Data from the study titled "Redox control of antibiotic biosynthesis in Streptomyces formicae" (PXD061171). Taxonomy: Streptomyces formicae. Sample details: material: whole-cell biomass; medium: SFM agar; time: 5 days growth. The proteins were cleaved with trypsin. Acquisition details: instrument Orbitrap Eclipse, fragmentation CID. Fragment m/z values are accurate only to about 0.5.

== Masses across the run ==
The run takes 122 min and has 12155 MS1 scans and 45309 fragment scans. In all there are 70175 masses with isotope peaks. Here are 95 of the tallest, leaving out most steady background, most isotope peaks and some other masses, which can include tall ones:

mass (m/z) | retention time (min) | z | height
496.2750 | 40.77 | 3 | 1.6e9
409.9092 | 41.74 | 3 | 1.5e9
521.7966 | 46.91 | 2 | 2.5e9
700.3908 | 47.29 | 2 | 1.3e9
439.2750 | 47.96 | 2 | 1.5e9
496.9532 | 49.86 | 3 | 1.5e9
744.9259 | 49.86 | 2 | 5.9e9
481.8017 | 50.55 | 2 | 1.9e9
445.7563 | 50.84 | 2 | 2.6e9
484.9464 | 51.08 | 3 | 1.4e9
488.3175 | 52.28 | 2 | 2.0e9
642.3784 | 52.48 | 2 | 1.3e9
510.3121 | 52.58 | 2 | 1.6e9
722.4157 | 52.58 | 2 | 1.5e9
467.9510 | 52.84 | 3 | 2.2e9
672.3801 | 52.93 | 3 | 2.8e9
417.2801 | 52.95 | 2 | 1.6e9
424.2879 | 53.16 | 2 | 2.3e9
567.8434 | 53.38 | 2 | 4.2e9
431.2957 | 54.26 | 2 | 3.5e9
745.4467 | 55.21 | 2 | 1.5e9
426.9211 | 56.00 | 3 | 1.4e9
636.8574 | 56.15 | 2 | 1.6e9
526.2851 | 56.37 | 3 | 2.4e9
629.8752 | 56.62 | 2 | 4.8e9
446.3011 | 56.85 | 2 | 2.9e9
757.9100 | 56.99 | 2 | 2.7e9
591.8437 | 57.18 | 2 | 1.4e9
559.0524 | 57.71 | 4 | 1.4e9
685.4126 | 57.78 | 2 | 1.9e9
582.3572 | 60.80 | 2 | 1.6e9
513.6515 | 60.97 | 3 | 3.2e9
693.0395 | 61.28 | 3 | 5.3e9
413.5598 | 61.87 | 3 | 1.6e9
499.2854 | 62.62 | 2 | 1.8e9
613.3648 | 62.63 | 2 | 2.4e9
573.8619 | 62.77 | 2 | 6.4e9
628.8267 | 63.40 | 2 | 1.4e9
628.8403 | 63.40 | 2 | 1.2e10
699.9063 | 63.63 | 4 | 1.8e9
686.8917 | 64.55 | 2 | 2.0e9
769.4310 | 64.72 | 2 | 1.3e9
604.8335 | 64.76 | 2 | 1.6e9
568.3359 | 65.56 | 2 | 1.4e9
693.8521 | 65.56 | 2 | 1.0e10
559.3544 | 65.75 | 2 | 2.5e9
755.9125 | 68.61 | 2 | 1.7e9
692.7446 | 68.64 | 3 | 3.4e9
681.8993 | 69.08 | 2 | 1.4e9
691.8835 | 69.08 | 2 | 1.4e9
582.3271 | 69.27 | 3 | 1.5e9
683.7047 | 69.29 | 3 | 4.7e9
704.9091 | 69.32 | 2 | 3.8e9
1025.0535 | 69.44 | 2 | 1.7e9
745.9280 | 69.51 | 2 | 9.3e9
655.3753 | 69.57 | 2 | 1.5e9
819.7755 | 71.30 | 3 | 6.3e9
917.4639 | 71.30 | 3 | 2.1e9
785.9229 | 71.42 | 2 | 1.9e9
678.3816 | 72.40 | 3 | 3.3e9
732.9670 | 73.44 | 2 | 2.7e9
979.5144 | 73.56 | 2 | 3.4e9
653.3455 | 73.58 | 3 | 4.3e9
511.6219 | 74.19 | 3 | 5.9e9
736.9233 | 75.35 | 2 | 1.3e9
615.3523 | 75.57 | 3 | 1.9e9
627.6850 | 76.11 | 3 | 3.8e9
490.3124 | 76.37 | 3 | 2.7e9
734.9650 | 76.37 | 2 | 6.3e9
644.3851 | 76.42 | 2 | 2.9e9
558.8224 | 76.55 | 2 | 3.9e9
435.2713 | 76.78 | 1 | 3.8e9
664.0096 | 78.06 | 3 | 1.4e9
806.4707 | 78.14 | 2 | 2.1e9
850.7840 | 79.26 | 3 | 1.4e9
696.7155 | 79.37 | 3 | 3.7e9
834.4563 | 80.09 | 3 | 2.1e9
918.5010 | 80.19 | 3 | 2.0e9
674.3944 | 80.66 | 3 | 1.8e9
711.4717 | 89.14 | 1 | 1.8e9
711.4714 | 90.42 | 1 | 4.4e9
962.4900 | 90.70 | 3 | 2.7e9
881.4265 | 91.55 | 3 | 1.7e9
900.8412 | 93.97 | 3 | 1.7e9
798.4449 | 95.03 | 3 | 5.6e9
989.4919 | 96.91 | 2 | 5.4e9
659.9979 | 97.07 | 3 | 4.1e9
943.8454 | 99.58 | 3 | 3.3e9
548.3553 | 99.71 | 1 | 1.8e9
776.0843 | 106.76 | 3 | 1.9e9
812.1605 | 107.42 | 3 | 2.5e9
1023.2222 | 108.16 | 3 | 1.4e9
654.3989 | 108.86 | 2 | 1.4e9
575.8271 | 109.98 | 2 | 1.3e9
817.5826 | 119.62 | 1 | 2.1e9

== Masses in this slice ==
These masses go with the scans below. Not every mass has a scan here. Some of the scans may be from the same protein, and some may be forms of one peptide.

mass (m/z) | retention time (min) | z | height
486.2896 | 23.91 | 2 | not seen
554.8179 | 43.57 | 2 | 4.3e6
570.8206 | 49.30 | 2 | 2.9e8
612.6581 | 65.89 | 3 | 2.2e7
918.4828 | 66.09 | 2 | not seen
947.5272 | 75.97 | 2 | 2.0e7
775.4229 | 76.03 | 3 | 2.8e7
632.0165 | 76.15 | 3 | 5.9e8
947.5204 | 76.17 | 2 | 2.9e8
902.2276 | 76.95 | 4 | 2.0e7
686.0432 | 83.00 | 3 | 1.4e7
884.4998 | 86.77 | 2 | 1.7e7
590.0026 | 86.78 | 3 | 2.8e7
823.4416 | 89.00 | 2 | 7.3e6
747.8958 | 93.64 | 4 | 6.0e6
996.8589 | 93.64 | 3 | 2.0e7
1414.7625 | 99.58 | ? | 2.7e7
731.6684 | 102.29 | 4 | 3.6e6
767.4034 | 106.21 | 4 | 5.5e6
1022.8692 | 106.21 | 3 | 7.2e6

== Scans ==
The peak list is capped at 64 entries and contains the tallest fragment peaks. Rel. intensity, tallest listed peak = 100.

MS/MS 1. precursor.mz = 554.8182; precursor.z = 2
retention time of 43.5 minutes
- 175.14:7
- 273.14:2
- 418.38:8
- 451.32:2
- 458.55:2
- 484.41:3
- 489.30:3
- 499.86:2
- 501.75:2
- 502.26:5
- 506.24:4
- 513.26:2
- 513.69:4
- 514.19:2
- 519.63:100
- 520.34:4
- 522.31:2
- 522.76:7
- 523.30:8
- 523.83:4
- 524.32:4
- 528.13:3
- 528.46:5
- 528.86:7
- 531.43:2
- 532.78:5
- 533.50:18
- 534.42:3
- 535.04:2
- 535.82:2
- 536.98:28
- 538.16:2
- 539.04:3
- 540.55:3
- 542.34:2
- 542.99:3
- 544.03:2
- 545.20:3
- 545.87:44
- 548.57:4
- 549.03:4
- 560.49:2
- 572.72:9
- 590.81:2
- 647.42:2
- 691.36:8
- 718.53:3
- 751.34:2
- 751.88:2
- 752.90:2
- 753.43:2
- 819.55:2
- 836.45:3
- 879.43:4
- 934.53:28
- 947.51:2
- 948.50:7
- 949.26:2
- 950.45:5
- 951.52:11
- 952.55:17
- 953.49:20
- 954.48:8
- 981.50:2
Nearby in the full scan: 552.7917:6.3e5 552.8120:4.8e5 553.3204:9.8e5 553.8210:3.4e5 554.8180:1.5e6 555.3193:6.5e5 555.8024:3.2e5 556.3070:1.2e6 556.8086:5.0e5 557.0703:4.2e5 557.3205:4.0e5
Identified fragments: y1 = 175.14, y5 = 519.63, b1 = 418.38, b2 = 489.30, b7 = 934.53, y5-NH3 = 502.26, y7 or b4 = 691.36, p-H2O++ = 545.87
Sequences that fit:
#1 [TMTpro]-LATTGADR (prob. 0.50)

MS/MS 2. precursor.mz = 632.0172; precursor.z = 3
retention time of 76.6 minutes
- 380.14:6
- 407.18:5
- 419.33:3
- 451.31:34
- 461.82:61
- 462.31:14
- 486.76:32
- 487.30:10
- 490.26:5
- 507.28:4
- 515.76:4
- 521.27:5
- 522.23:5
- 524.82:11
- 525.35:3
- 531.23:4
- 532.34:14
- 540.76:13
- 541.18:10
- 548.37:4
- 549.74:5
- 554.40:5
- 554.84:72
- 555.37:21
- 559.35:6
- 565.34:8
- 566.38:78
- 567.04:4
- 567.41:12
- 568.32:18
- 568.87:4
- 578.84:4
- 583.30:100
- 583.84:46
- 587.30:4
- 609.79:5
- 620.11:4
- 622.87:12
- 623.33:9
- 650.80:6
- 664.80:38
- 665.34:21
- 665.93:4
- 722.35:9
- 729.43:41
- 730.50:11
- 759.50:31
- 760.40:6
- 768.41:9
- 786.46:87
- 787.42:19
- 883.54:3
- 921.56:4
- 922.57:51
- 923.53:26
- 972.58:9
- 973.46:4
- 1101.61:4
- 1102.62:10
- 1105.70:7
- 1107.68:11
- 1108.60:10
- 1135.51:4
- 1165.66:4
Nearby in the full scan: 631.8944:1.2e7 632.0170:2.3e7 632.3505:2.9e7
Identified fragments: y1 = 451.31, y2 = 566.38, y3 = 729.43, y4 = 786.46, y5 = 972.58, y5++ = 486.76, y6 = 1135.51, y6++ = 568.32, b3 = 532.34, b5 = 759.50, b6 = 922.57, b6++ = 461.82, b7++ = 554.84, b8 = 1165.66, b8++ = 583.30, b9++ = 664.80, b10++ = 722.35, y2-H2O = 548.37, y4-H2O = 768.41, y6-H2O++ = 559.35, y7-H2O++ = 623.33, y3 13C = 730.50, b5 13C = 760.40, y4 13C = 787.42, b6 13C = 923.53, y5 13C = 973.46
Sequences that fit:
#1 [TMTpro]-GAVVQYWGYDK[TMTpro] (prob. 0.99)

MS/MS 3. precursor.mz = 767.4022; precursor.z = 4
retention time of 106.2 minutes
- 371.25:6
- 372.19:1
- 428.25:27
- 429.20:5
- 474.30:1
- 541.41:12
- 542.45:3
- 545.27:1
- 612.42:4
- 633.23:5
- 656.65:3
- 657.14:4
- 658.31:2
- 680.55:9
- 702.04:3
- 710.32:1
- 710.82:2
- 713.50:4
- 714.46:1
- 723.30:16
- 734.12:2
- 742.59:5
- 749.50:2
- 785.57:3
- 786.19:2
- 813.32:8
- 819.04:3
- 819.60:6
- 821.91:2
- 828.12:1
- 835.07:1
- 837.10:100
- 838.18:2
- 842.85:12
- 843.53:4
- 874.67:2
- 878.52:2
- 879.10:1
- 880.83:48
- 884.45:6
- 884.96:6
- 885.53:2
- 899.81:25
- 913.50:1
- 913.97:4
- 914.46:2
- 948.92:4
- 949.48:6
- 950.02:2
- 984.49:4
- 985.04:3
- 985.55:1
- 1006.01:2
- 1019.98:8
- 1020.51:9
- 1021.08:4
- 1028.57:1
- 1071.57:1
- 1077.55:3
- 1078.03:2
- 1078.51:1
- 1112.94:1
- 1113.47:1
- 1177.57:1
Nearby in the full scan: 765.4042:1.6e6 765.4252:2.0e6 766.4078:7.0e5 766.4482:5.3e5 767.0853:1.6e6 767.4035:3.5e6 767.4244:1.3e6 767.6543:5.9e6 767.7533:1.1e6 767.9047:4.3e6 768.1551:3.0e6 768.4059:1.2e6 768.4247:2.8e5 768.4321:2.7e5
Identified fragments: y3 = 371.25, y4 = 428.25, y5 = 541.41, y6 = 612.42, y7 = 713.50, b14++ = 884.45, b16++ = 984.49, b17++ = 1020.51, b18++ = 1077.55, y3 13C = 372.19, y4 13C = 429.20, y5 13C = 542.45, y7 13C = 714.46
Sequences that fit:
#1 [TMTpro]-TAAELLEGAEEHLVEAADAETALGPVR (prob. 0.90)

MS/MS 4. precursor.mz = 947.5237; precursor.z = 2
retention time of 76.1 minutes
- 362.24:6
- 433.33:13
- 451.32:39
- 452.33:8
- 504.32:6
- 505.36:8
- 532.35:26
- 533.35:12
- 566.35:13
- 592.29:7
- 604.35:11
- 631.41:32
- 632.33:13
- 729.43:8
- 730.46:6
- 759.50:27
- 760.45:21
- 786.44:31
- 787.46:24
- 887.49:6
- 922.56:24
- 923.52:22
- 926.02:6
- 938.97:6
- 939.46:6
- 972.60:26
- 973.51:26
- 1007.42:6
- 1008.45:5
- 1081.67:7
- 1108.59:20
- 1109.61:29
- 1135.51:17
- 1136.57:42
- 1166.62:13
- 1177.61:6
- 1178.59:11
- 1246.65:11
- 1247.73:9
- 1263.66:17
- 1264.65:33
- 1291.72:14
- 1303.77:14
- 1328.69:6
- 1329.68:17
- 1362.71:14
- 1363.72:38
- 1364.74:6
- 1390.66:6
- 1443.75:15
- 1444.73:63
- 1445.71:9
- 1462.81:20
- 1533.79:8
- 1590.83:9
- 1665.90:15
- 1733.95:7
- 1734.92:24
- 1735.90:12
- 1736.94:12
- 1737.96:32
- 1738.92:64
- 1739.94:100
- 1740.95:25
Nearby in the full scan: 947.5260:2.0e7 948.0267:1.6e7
Same neutral mass as scan 2, at another charge. Recurring here: scan 2's b5, b6, y1, y2, y3, y4, y5 and y6.
Identified fragments: y1 = 451.32, y2 = 566.35, y3 = 729.43, y4 = 786.44, y5 = 972.60, y6 = 1135.51, y7 = 1263.66, y8 = 1362.71, b1 = 362.24, b3 = 532.35, b4 = 631.41, b5 = 759.50, b6 = 922.56, b7 = 1108.59, b9 = 1328.69, b10 = 1443.75, y7-NH3 = 1246.65, y9-NH3 = 1444.73, a3 = 504.32, b2 or y1-H2O = 433.33, y1 13C = 452.33, b3 13C = 533.35, y7-NH3 13C = 1247.73, y9-NH3 13C = 1445.71
Sequences that fit:
#1 [TMTpro]-GAVVQYWGYDK[TMTpro] (prob. 0.99)

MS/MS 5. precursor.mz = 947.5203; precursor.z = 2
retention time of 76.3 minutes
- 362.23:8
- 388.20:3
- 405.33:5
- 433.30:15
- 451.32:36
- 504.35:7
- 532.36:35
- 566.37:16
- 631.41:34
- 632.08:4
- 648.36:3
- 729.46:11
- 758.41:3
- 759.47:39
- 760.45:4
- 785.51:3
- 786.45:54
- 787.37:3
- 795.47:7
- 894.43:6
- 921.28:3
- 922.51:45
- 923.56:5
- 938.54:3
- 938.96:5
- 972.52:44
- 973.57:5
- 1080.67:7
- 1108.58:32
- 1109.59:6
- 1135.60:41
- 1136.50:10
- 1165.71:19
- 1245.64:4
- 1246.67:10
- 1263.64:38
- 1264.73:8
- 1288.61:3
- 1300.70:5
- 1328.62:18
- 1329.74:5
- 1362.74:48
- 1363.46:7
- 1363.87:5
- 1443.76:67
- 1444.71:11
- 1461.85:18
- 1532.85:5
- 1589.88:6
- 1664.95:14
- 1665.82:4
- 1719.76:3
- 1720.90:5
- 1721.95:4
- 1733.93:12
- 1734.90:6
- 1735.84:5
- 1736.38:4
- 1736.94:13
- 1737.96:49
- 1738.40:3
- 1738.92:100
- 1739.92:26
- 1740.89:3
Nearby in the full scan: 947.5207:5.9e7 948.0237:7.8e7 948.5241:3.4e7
Same neutral mass as scan 2, in a different charge state and at about the same time. Recurring here: scan 2's b6, b8, y1, y2, y3, y4, y5 and y6.
Identified fragments: y1 = 451.32, y2 = 566.37, y3 = 729.46, y4 = 786.45, y5 = 972.52, y6 = 1135.60, y7 = 1263.64, y8 = 1362.74, y9 = 1461.85, y10 = 1532.85, b1 = 362.23, b2 = 433.30, b3 = 532.36, b4 = 631.41, b5 = 759.47, b6 = 922.51, b7 = 1108.58, b8 = 1165.71, b9 = 1328.62, b10 = 1443.76, y7-H2O = 1245.64, y7-NH3 = 1246.67, a2 = 405.33, a3 = 504.35, a7 = 1080.67, a9 = 1300.70, p-H2O++ = 938.54, b5 13C = 760.45, y4 13C = 787.37, b6 13C = 923.56, y5 13C = 973.57, b7 13C = 1109.59, y6 13C = 1136.50, y7 13C = 1264.73, b9 13C = 1329.74, b10 13C = 1444.71
Sequences that fit:
#1 [TMTpro]-GAVVQYWGYDK[TMTpro] (prob. 0.99)

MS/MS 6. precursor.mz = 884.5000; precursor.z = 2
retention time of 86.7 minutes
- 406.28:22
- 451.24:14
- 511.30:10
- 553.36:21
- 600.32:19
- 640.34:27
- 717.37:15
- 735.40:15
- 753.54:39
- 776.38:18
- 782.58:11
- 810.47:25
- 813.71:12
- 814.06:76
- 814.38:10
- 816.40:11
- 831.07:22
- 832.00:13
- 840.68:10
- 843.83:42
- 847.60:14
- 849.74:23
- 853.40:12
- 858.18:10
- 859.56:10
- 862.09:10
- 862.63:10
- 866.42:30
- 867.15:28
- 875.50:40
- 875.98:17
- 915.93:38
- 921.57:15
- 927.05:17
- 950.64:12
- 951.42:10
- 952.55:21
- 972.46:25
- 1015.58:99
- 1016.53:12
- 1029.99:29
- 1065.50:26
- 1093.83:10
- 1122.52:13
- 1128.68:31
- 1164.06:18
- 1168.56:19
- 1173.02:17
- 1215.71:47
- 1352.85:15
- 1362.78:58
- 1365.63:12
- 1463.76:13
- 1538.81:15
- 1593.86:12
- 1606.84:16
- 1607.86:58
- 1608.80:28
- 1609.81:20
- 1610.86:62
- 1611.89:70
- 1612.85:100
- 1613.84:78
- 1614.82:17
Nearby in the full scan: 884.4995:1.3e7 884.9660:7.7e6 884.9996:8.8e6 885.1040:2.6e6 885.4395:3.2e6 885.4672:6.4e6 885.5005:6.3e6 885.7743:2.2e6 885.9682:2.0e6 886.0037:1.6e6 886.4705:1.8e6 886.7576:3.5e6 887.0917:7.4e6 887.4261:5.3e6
Identified fragments: y5 = 600.32, y7 = 816.40, y10 = 1015.58, y11 = 1128.68, y12 = 1215.71, y13 = 1362.78, b1 = 406.28, b2 = 553.36, b3 = 640.34, b4 = 753.54, b5 = 810.47, b7 = 952.55, b9 = 1168.56, b11 = 1352.85, b13 = 1593.86, b4-H2O = 735.40, b12-NH3 = 1463.76, a5 = 782.58, p-H2O++ = 875.50, y10 13C = 1016.53
Sequences that fit:
#1 [TMTpro]-TFSIGAASELAQLR (prob. 0.99)

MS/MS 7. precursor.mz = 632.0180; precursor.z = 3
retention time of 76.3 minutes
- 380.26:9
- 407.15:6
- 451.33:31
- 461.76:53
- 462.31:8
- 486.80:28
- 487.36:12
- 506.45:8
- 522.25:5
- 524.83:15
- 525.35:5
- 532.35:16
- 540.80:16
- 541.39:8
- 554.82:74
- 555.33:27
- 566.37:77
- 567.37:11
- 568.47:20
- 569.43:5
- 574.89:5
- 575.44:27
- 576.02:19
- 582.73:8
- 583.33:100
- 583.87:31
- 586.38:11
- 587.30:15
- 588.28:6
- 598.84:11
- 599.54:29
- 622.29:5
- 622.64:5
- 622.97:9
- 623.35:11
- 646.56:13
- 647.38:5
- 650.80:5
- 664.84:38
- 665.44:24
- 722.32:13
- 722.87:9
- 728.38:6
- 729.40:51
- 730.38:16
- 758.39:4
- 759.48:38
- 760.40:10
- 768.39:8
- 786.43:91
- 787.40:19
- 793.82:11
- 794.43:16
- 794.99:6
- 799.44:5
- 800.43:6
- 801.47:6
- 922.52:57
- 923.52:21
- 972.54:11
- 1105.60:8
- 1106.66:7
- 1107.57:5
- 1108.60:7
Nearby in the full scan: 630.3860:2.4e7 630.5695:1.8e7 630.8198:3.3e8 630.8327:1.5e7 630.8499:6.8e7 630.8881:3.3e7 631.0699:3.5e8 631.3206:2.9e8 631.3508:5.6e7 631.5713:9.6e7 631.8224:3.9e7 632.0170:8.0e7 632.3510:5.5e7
Same neutral mass as scan 4, at another charge and at about the same time. The peaks in common include scan 4's b5, b6, b7, y1, y2, y3, y4 and y5.
Identified fragments: y1 = 451.33, y2 = 566.37, y3 = 729.40, y4 = 786.43, y5 = 972.54, y5++ = 486.80, y6++ = 568.47, b3 = 532.35, b5 = 759.48, b5++ = 380.26, b6 = 922.52, b6++ = 461.76, b7 = 1108.60, b7++ = 554.82, b8++ = 583.33, b9++ = 664.84, b10++ = 722.32, y4-H2O = 768.39, y7-H2O++ = 623.35, y2 13C = 567.37, y3 13C = 730.38, b5 13C = 760.40, y4 13C = 787.40, b6 13C = 923.52
Sequences that fit:
#1 [TMTpro]-GAVVQYWGYDK[TMTpro] (prob. 0.99)

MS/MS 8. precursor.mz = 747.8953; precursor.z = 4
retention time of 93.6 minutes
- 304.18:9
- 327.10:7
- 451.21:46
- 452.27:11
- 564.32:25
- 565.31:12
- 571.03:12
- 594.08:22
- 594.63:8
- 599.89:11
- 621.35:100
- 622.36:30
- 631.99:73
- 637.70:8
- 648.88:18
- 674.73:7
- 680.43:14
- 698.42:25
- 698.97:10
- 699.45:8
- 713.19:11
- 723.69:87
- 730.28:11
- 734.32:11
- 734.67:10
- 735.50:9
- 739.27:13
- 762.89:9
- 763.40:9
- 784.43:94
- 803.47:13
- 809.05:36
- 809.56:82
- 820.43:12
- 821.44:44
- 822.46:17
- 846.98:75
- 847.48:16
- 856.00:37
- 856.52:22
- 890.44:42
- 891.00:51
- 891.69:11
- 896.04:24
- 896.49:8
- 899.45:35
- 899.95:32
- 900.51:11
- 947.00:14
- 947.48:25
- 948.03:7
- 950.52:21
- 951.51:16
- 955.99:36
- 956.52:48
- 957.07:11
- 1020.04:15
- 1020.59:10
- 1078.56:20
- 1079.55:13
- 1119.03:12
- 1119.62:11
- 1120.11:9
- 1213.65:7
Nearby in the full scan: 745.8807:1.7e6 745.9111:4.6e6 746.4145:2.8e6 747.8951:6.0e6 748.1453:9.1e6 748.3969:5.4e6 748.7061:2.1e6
Identified fragments: y2 = 304.18, y3 = 451.21, y4 = 564.32, y5 = 621.35, y6 = 734.32, y7 = 821.44, y8 = 950.52, y9 = 1078.56, y15++ = 846.98, y16++ = 896.49, b8++ = 571.03, b10++ = 648.88, b11++ = 698.42, b12++ = 763.40, b13++ = 820.43, b14++ = 856.00, b15++ = 899.45, b16++ = 955.99, y7-H2O = 803.47, b15-H2O++ = 890.44, b16-H2O++ = 947.00, b19-H2O++ = 1119.03, b17++ or y19-H2O++ = 1020.04, y3 13C = 452.27, y4 13C = 565.31, y5 13C = 622.36, y7 13C = 822.46, y8 13C = 951.51, y9 13C = 1079.55
Sequences that fit:
#1 [TMTpro]-ATQDVLHAGVVEDASLQESLGLFER (prob. 0.99)

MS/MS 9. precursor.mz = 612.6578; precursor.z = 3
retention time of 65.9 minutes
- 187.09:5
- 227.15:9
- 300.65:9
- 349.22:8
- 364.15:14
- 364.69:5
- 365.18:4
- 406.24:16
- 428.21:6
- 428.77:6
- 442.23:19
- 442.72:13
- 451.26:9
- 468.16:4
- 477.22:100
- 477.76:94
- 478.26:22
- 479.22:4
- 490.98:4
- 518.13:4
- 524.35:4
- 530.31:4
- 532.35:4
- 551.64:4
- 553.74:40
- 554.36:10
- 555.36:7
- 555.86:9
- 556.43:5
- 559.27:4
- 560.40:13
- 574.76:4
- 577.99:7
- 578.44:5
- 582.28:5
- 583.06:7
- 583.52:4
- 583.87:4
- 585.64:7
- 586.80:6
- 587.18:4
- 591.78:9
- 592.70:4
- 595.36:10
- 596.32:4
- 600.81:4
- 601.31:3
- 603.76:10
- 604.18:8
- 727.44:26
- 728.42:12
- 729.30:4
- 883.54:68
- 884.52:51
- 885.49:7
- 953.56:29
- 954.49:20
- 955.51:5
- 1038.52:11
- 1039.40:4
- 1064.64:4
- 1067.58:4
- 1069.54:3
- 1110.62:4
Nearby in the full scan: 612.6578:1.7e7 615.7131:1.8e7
Identified fragments: y7 = 727.44, y7++ = 364.15, y8++ = 428.77, y9 = 953.56, y9++ = 477.22, b1 = 406.24, b4++ = 349.22, b5 = 883.54, b8++ = 603.76, y7 13C = 728.42, y9 13C = 954.49
Sequences that fit:
#1 [TMTpro]-TPPPWPEPTAEPGR (prob. 0.90)

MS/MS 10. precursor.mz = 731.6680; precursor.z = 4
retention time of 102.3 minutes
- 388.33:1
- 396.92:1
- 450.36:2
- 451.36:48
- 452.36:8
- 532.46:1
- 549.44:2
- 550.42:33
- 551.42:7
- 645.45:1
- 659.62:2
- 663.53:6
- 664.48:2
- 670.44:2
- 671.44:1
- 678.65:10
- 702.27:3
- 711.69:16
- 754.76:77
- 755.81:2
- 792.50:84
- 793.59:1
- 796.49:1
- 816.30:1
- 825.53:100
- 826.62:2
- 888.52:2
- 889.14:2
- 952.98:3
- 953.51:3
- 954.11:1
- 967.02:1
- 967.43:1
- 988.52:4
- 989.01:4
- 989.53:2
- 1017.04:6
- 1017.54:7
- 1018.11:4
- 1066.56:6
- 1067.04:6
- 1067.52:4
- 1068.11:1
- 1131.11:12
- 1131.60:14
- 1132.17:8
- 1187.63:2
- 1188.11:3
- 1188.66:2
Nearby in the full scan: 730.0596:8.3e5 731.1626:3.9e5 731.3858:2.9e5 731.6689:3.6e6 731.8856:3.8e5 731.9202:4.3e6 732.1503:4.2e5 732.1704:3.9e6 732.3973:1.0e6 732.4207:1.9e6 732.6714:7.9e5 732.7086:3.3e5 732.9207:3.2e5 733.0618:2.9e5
Identified fragments: y1 = 451.36, y2 = 550.42, y3 = 663.53, y4 = 792.50, b3 = 670.44, b6 = 953.51, b15++ = 952.98, b16++ = 988.52, b17++ = 1017.54, b17+++ = 678.65, b18++ = 1066.56, b18+++ = 711.69, b19++ = 1131.11, b19+++ = 754.76, b20++ = 1187.63, b21+++ = 825.53, y1 13C = 452.36, y2 13C = 551.42, y3 13C = 664.48, b3 13C = 671.44, y4 13C = 793.59
Sequences that fit:
#1 [TMTpro]-HDIPEGVIGLVHGFEAGVELVK[TMTpro] (prob. 0.90)

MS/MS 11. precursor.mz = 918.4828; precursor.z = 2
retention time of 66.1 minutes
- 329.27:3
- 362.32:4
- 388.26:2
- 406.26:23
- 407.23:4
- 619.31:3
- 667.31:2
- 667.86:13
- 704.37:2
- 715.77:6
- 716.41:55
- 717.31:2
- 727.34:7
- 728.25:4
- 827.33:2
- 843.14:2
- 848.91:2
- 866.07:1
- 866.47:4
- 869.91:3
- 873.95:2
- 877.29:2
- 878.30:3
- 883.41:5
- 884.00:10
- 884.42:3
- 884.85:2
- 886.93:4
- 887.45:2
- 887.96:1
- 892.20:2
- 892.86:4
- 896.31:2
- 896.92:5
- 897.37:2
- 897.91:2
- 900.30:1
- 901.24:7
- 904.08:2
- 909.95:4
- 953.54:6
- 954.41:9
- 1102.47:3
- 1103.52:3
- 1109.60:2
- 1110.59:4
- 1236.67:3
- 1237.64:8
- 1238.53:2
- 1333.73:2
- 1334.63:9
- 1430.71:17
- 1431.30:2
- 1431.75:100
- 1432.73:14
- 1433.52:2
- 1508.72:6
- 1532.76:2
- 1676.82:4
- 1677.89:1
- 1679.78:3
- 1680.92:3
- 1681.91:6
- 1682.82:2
The same neutral mass as scan 9, in a different charge state and at about the same time. The peaks in common include scan 9's b1, b5, y7 and y9.
Identified fragments: y3 = 329.27, y7 = 727.34, y9 = 953.54, y11 = 1236.67, y12++ = 667.31, y13 = 1430.71, y13++ = 715.77, b1 = 406.26, b5 = 883.41, b7 = 1109.60, b1 13C = 407.23, y7 13C = 728.25
Sequences that fit:
#1 [TMTpro]-TPPPWPEPTAEPGR (prob. 0.90)

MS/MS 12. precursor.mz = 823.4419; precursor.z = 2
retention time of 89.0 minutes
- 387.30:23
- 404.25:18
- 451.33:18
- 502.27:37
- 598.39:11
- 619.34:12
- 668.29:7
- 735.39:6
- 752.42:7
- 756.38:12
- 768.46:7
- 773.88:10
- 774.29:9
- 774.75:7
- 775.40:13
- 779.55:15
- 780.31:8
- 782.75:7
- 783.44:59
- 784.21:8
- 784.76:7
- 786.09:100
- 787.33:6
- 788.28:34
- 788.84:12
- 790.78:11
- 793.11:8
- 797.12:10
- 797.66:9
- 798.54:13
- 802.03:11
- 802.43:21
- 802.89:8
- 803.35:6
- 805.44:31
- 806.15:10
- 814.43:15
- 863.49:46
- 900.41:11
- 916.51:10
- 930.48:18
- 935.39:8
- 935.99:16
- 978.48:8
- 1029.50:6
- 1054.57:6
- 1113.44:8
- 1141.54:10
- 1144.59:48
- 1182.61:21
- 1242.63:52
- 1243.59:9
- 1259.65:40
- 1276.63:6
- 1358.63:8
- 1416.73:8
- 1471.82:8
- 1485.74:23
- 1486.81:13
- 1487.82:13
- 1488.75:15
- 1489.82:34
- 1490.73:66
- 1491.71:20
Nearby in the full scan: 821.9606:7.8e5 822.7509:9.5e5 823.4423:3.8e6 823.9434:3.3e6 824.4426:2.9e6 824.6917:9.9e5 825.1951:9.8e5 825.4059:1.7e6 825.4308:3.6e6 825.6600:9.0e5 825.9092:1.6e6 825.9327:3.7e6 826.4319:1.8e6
Identified fragments: y3 = 387.30, y4 = 502.27, y7 = 863.49, y8 = 978.48, y9 = 1141.54, y10 = 1242.63, b1 = 404.25, b3 = 668.29, b4 = 783.44, b5 = 930.48, b6 = 1029.50, b7 = 1144.59, b8 = 1259.65, b9 = 1358.63, b10 = 1471.82, p-H2O++ = 814.43, y10 13C = 1243.59
Sequences that fit:
#1 [TMTpro]-VTYDFVDDVIR (prob. 0.99)

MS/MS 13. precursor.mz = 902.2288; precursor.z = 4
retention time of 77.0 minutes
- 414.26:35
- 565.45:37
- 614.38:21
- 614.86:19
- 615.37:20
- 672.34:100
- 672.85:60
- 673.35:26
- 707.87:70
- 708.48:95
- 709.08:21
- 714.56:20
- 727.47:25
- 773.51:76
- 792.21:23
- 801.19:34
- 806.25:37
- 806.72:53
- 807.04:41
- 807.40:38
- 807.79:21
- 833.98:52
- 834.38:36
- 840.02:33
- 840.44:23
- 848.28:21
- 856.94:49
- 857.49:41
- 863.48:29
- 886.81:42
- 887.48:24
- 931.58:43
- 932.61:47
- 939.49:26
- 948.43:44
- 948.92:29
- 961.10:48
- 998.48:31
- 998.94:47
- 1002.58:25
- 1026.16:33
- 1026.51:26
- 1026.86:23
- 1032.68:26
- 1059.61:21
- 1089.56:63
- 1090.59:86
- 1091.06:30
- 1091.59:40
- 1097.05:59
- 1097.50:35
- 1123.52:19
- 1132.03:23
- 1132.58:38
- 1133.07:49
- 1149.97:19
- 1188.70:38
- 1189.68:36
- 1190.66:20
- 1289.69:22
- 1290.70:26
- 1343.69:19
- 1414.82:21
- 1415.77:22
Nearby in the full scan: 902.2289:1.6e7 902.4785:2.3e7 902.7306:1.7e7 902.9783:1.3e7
Identified fragments: y4 = 414.26, y6 = 614.38, y7 = 727.47, y9 = 931.58, y10 = 1002.58, y11 = 1089.56, y12 = 1188.70, y13 = 1289.69, y16++ = 807.40, y20++ = 948.43, y21++ = 998.94, y23++ = 1097.05, y24++ = 1132.58, b7++ = 565.45, b8++ = 614.86, b9 = 1343.69, b9++ = 672.34, b10 = 1414.82, b10++ = 707.87, b12++ = 806.25, b18++ = 1026.16, b19++ = 1090.59, b22+++ = 840.02, b30+++ = 1097.50, b10 13C = 1415.77
Sequences that fit:
#1 [TMTpro]-ERAELPEVDAPVTPGAGGEHTVSAGFLTVPAAR (prob. 0.99)

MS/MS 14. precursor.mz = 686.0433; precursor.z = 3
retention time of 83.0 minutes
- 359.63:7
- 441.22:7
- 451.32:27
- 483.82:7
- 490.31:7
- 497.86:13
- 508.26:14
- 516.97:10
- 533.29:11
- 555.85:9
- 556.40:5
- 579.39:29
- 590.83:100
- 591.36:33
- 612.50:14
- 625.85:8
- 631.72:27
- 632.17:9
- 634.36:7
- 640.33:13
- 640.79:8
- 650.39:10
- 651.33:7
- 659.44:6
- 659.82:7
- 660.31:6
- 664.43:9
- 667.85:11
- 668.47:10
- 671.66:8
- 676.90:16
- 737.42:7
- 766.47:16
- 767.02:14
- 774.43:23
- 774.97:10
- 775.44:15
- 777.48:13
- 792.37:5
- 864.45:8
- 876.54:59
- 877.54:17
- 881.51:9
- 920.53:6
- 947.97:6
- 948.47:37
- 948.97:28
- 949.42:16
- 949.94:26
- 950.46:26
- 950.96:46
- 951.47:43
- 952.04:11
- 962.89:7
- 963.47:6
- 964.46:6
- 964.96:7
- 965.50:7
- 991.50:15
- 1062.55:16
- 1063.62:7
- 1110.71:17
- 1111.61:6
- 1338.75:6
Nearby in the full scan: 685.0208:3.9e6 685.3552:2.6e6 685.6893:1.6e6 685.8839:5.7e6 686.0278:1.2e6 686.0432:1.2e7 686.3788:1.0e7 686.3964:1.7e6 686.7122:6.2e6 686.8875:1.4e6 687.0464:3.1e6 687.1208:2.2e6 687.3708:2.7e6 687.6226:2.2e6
Identified fragments: y5 = 508.26, y6 = 664.43, y7 = 777.48, y8 = 876.54, y9 = 991.50, y10 = 1062.55, y12 = 1338.75, b4++ = 359.63, b5 = 881.51, b5++ = 441.22, b6++ = 497.86, b7++ = 533.29, b8++ = 590.83, b9++ = 640.33, b11++ = 774.97, b15+++ = 625.85, y5-H2O = 490.31, y11-H2O++ = 579.39, b5-NH3 = 864.45, y8 13C = 877.54, y10 13C = 1063.62
Sequences that fit:
#1 [TMTpro]-RAGEYLADVLRPATGY (prob. 0.99)

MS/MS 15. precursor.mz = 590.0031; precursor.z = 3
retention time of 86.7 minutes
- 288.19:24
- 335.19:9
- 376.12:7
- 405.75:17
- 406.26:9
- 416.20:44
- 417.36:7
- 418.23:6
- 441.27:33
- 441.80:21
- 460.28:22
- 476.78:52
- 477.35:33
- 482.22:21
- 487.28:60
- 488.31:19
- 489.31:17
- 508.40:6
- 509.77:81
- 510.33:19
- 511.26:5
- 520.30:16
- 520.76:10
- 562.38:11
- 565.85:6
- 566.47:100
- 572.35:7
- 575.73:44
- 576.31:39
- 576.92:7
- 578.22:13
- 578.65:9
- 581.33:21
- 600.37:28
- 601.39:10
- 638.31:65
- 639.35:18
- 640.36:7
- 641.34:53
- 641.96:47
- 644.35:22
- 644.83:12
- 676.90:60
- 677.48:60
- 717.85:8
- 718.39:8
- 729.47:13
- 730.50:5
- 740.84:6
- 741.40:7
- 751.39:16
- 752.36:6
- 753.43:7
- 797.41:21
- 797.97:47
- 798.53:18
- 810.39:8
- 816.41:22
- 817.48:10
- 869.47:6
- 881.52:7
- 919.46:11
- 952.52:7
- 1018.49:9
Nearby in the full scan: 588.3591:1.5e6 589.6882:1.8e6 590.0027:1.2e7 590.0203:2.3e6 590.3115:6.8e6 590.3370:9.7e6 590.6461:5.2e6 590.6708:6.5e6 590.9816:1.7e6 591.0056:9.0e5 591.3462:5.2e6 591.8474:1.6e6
The same neutral mass as scan 6, in a different charge state and at about the same time. Shared peaks include scan 6's b1, b3, b4, b5, b7, y5 and y7.
Identified fragments: y2 = 288.19, y3 = 416.20, y4 = 487.28, y5 = 600.37, y6 = 729.47, y7 = 816.41, y10++ = 508.40, b1 = 406.26, b3 = 640.36, b4 = 753.43, b5 = 810.39, b6 = 881.52, b7 = 952.52, b7++ = 476.78, b8++ = 520.30, b10++ = 641.34, b11++ = 676.90, b12++ = 741.40, b13++ = 797.41, y8-H2O = 869.47, b9-H2O++ = 575.73, y3 13C = 417.36, y4 13C = 488.31, y5 13C = 601.39, y6 13C = 730.50, y7 13C = 817.48
Sequences that fit:
#1 [TMTpro]-TFSIGAASELAQLR (prob. 0.90)

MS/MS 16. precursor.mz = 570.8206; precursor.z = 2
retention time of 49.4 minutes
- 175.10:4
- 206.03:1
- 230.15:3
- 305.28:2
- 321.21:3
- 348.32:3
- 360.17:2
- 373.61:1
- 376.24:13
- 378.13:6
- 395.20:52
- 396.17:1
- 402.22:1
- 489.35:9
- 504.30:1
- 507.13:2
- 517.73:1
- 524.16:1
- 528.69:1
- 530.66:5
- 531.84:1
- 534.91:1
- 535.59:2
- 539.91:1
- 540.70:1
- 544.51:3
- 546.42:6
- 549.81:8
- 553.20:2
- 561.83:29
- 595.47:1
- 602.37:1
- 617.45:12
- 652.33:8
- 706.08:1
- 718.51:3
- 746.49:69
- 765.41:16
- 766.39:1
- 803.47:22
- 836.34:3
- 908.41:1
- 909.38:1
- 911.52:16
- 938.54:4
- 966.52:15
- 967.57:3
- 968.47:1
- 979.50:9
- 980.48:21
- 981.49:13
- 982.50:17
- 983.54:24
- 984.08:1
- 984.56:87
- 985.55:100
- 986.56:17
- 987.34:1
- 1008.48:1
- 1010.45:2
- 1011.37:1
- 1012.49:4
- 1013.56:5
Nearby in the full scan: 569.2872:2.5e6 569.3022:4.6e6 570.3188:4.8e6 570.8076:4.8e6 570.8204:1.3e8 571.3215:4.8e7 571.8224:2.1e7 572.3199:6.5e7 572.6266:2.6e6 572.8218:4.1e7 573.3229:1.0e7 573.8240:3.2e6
Identified fragments: y1 = 175.10, y3 = 395.20, y6 = 652.33, y7 = 765.41, b1 = 376.24, b2 = 489.35, b3 = 546.42, b4 = 617.45, b5 = 746.49, b6 = 803.47, b7 = 966.52, y2-NH3 = 321.21, y3-NH3 = 378.13, a1 = 348.32, a5 = 718.51, a7 = 938.54, p-H2O++ = 561.83, y3 13C = 396.17, y7 13C = 766.39, b7 13C = 967.57
Sequences that fit:
#1 [TMTpro]-ALGAEGYR (prob. 0.99)

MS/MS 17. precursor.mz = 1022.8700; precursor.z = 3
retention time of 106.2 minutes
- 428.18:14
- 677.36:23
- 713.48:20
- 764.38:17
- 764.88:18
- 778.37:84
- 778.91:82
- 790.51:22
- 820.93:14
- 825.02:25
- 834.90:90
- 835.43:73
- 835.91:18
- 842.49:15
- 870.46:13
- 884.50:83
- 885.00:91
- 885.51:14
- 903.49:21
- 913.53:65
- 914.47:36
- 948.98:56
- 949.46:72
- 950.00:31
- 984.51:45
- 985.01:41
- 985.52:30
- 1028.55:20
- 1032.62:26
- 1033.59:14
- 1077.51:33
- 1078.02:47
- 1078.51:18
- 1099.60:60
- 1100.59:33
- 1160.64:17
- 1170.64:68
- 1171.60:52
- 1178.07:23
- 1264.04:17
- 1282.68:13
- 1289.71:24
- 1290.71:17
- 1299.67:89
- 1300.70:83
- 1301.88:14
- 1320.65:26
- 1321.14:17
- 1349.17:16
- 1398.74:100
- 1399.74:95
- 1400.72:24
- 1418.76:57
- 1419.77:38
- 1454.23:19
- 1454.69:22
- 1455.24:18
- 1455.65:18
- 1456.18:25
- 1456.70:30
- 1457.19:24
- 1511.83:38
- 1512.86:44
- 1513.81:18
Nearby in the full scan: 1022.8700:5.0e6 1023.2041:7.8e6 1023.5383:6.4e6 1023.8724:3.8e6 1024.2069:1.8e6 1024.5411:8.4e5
The same neutral mass as scan 3, at another charge and at about the same time. The peaks in common include scan 3's b14++, b16++, b18++, y4 and y7.
Identified fragments: y4 = 428.18, y7 = 713.48, y8 = 842.49, y9 = 913.53, y10 = 1028.55, y11 = 1099.60, y12 = 1170.64, y13 = 1299.67, y14 = 1398.74, y15 = 1511.83, y16++ = 825.02, b4 = 677.36, b5 = 790.51, b6 = 903.49, b7 = 1032.62, b9 = 1160.64, b10 = 1289.71, b11 = 1418.76, b12++ = 778.37, b13++ = 834.90, b14++ = 884.50, b15++ = 949.46, b16++ = 984.51, b18++ = 1078.02, b20++ = 1178.07, b22++ = 1264.04, b23++ = 1320.65, b24++ = 1349.17, y13-NH3 = 1282.68, y9 13C = 914.47, b7 13C = 1033.59, y11 13C = 1100.59, y12 13C = 1171.60, b10 13C = 1290.71, y13 13C = 1300.70, y14 13C = 1399.74, b11 13C = 1419.77, y15 13C = 1512.86
Sequences that fit:
#1 [TMTpro]-TAAELLEGAEEHLVEAADAETALGPVR (prob. 0.99)

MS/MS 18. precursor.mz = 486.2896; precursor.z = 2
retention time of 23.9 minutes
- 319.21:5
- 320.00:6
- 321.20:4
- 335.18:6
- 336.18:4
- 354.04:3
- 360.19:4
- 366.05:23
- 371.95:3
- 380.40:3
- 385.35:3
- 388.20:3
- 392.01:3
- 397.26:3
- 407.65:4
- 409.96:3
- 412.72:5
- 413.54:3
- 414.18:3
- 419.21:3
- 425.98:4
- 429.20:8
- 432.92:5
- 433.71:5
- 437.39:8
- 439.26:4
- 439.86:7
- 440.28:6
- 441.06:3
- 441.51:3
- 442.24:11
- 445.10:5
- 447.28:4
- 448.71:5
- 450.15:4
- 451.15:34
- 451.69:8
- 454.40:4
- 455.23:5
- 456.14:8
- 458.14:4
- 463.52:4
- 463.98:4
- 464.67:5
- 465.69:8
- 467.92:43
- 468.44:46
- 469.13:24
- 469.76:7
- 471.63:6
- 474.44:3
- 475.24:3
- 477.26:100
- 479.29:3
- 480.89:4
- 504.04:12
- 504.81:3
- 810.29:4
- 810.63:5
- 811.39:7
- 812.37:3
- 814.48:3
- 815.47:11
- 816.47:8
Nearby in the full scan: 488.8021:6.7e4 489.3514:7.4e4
Identified fragments: -
Sequences that fit: no confident match

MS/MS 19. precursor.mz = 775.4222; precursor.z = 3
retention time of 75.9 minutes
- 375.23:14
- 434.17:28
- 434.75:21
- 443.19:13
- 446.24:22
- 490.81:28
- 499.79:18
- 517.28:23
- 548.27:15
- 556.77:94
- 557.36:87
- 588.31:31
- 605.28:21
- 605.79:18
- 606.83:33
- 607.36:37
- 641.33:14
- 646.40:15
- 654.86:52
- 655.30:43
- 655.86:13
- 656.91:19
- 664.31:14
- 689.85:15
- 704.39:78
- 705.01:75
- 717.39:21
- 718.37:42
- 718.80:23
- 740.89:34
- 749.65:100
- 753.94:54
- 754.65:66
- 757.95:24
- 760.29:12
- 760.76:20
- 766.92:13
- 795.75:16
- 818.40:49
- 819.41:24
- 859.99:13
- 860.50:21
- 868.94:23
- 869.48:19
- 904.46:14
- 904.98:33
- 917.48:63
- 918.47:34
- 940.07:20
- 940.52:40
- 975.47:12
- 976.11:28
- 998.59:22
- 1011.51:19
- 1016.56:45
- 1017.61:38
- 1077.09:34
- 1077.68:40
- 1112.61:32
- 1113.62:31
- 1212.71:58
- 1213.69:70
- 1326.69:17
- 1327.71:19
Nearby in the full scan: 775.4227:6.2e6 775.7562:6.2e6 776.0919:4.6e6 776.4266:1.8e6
Identified fragments: y3 = 375.23, y4 = 446.24, y5 = 517.28, y6 = 588.31, y7 = 717.39, y8 = 818.40, y9 = 917.48, y10 = 1016.56, y12 = 1212.71, y12++ = 606.83, y13 = 1326.69, y13++ = 664.31, b6++ = 443.19, b7 = 998.59, b8 = 1112.61, b8++ = 556.77, b9++ = 605.28, b10++ = 654.86, b11++ = 704.39, b12++ = 753.94, b14++ = 868.94, b15++ = 904.98, b16++ = 940.07, b17++ = 975.47, b18++ = 1011.51, b14-H2O++ = 859.99, b7++ or y10-H2O++ = 499.79, y8 13C = 819.41, y9 13C = 918.47
Sequences that fit:
#1 [TMTpro]-HGELGSLNPVVVTEAAAAER (prob. 0.99)

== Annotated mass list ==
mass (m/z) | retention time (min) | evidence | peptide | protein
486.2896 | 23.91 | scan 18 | unknown | -
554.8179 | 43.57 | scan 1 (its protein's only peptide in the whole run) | [TMTpro]-LATTGADR (only a guess) | DUF1023 domain-containing protein (A0ABY3WVS2), if the peptide is right (rests on one peptide)
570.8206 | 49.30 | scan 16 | [TMTpro]-ALGAEGYR | beta-N-acetylhexosaminidase (A0A291Q8Z3)
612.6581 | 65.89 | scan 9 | [TMTpro]-TPPPWPEPTAEPGR | Secreted protein (A0A291Q892)
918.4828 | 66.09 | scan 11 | [TMTpro]-TPPPWPEPTAEPGR | Secreted protein (A0A291Q892)
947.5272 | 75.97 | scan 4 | [TMTpro]-GAVVQYWGYDK[TMTpro] | beta-N-acetylhexosaminidase (A0A291Q8Z3)
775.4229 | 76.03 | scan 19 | [TMTpro]-HGELGSLNPVVVTEAAAAER | 2,5-dioxovalerate dehydrogenase (A0A291Q5J3)
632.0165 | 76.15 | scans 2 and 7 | [TMTpro]-GAVVQYWGYDK[TMTpro] | beta-N-acetylhexosaminidase (A0A291Q8Z3)
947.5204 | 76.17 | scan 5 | [TMTpro]-GAVVQYWGYDK[TMTpro] | beta-N-acetylhexosaminidase (A0A291Q8Z3)
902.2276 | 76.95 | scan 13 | [TMTpro]-ERAELPEVDAPVTPGAGGEHTVSAGFLTVPAAR | 2,5-dioxovalerate dehydrogenase (A0A291Q5J3)
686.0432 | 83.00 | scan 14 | [TMTpro]-RAGEYLADVLRPATGY | beta-N-acetylhexosaminidase (A0A291Q8Z3)
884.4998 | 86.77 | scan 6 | [TMTpro]-TFSIGAASELAQLR | Secreted protein (A0A291Q892)
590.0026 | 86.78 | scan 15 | [TMTpro]-TFSIGAASELAQLR | Secreted protein (A0A291Q892)
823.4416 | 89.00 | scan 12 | [TMTpro]-VTYDFVDDVIR | beta-N-acetylhexosaminidase (A0A291Q8Z3)
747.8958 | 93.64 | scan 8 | [TMTpro]-ATQDVLHAGVVEDASLQESLGLFER | Secreted protein (A0A291Q892)
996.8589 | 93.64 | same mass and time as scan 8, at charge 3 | [TMTpro]-ATQDVLHAGVVEDASLQESLGLFER | Secreted protein (A0A291Q892)
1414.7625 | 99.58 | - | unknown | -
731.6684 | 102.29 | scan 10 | [TMTpro]-HDIPEGVIGLVHGFEAGVELVK[TMTpro] | 2,5-dioxovalerate dehydrogenase (A0A291Q5J3)
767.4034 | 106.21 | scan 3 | [TMTpro]-TAAELLEGAEEHLVEAADAETALGPVR | 2,5-dioxovalerate dehydrogenase (A0A291Q5J3)
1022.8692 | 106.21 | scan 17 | [TMTpro]-TAAELLEGAEEHLVEAADAETALGPVR | 2,5-dioxovalerate dehydrogenase (A0A291Q5J3)

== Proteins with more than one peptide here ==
- Scans 2, 4, 5, 7, 12, 14 and 16: 4 peptides of beta-N-acetylhexosaminidase (KY5_2925c, A0A291Q8Z3). These scans cover residues 77-92, 117-124, 316-326 and 384-394 of its 537 residues.
- Scans 3, 10, 13, 17 and 19: 4 peptides of 2,5-dioxovalerate dehydrogenase (KY5_1790c, A0A291Q5J3). These scans cover residues 34-60, 168-189, 222-241 and 309-341 of its 489 residues.
- Scans 6, 8, 9, 11 and 15: 3 peptides of Secreted protein (KY5_2687c, A0A291Q892). These scans cover residues 54-67, 76-100 and 187-200 of its 246 residues.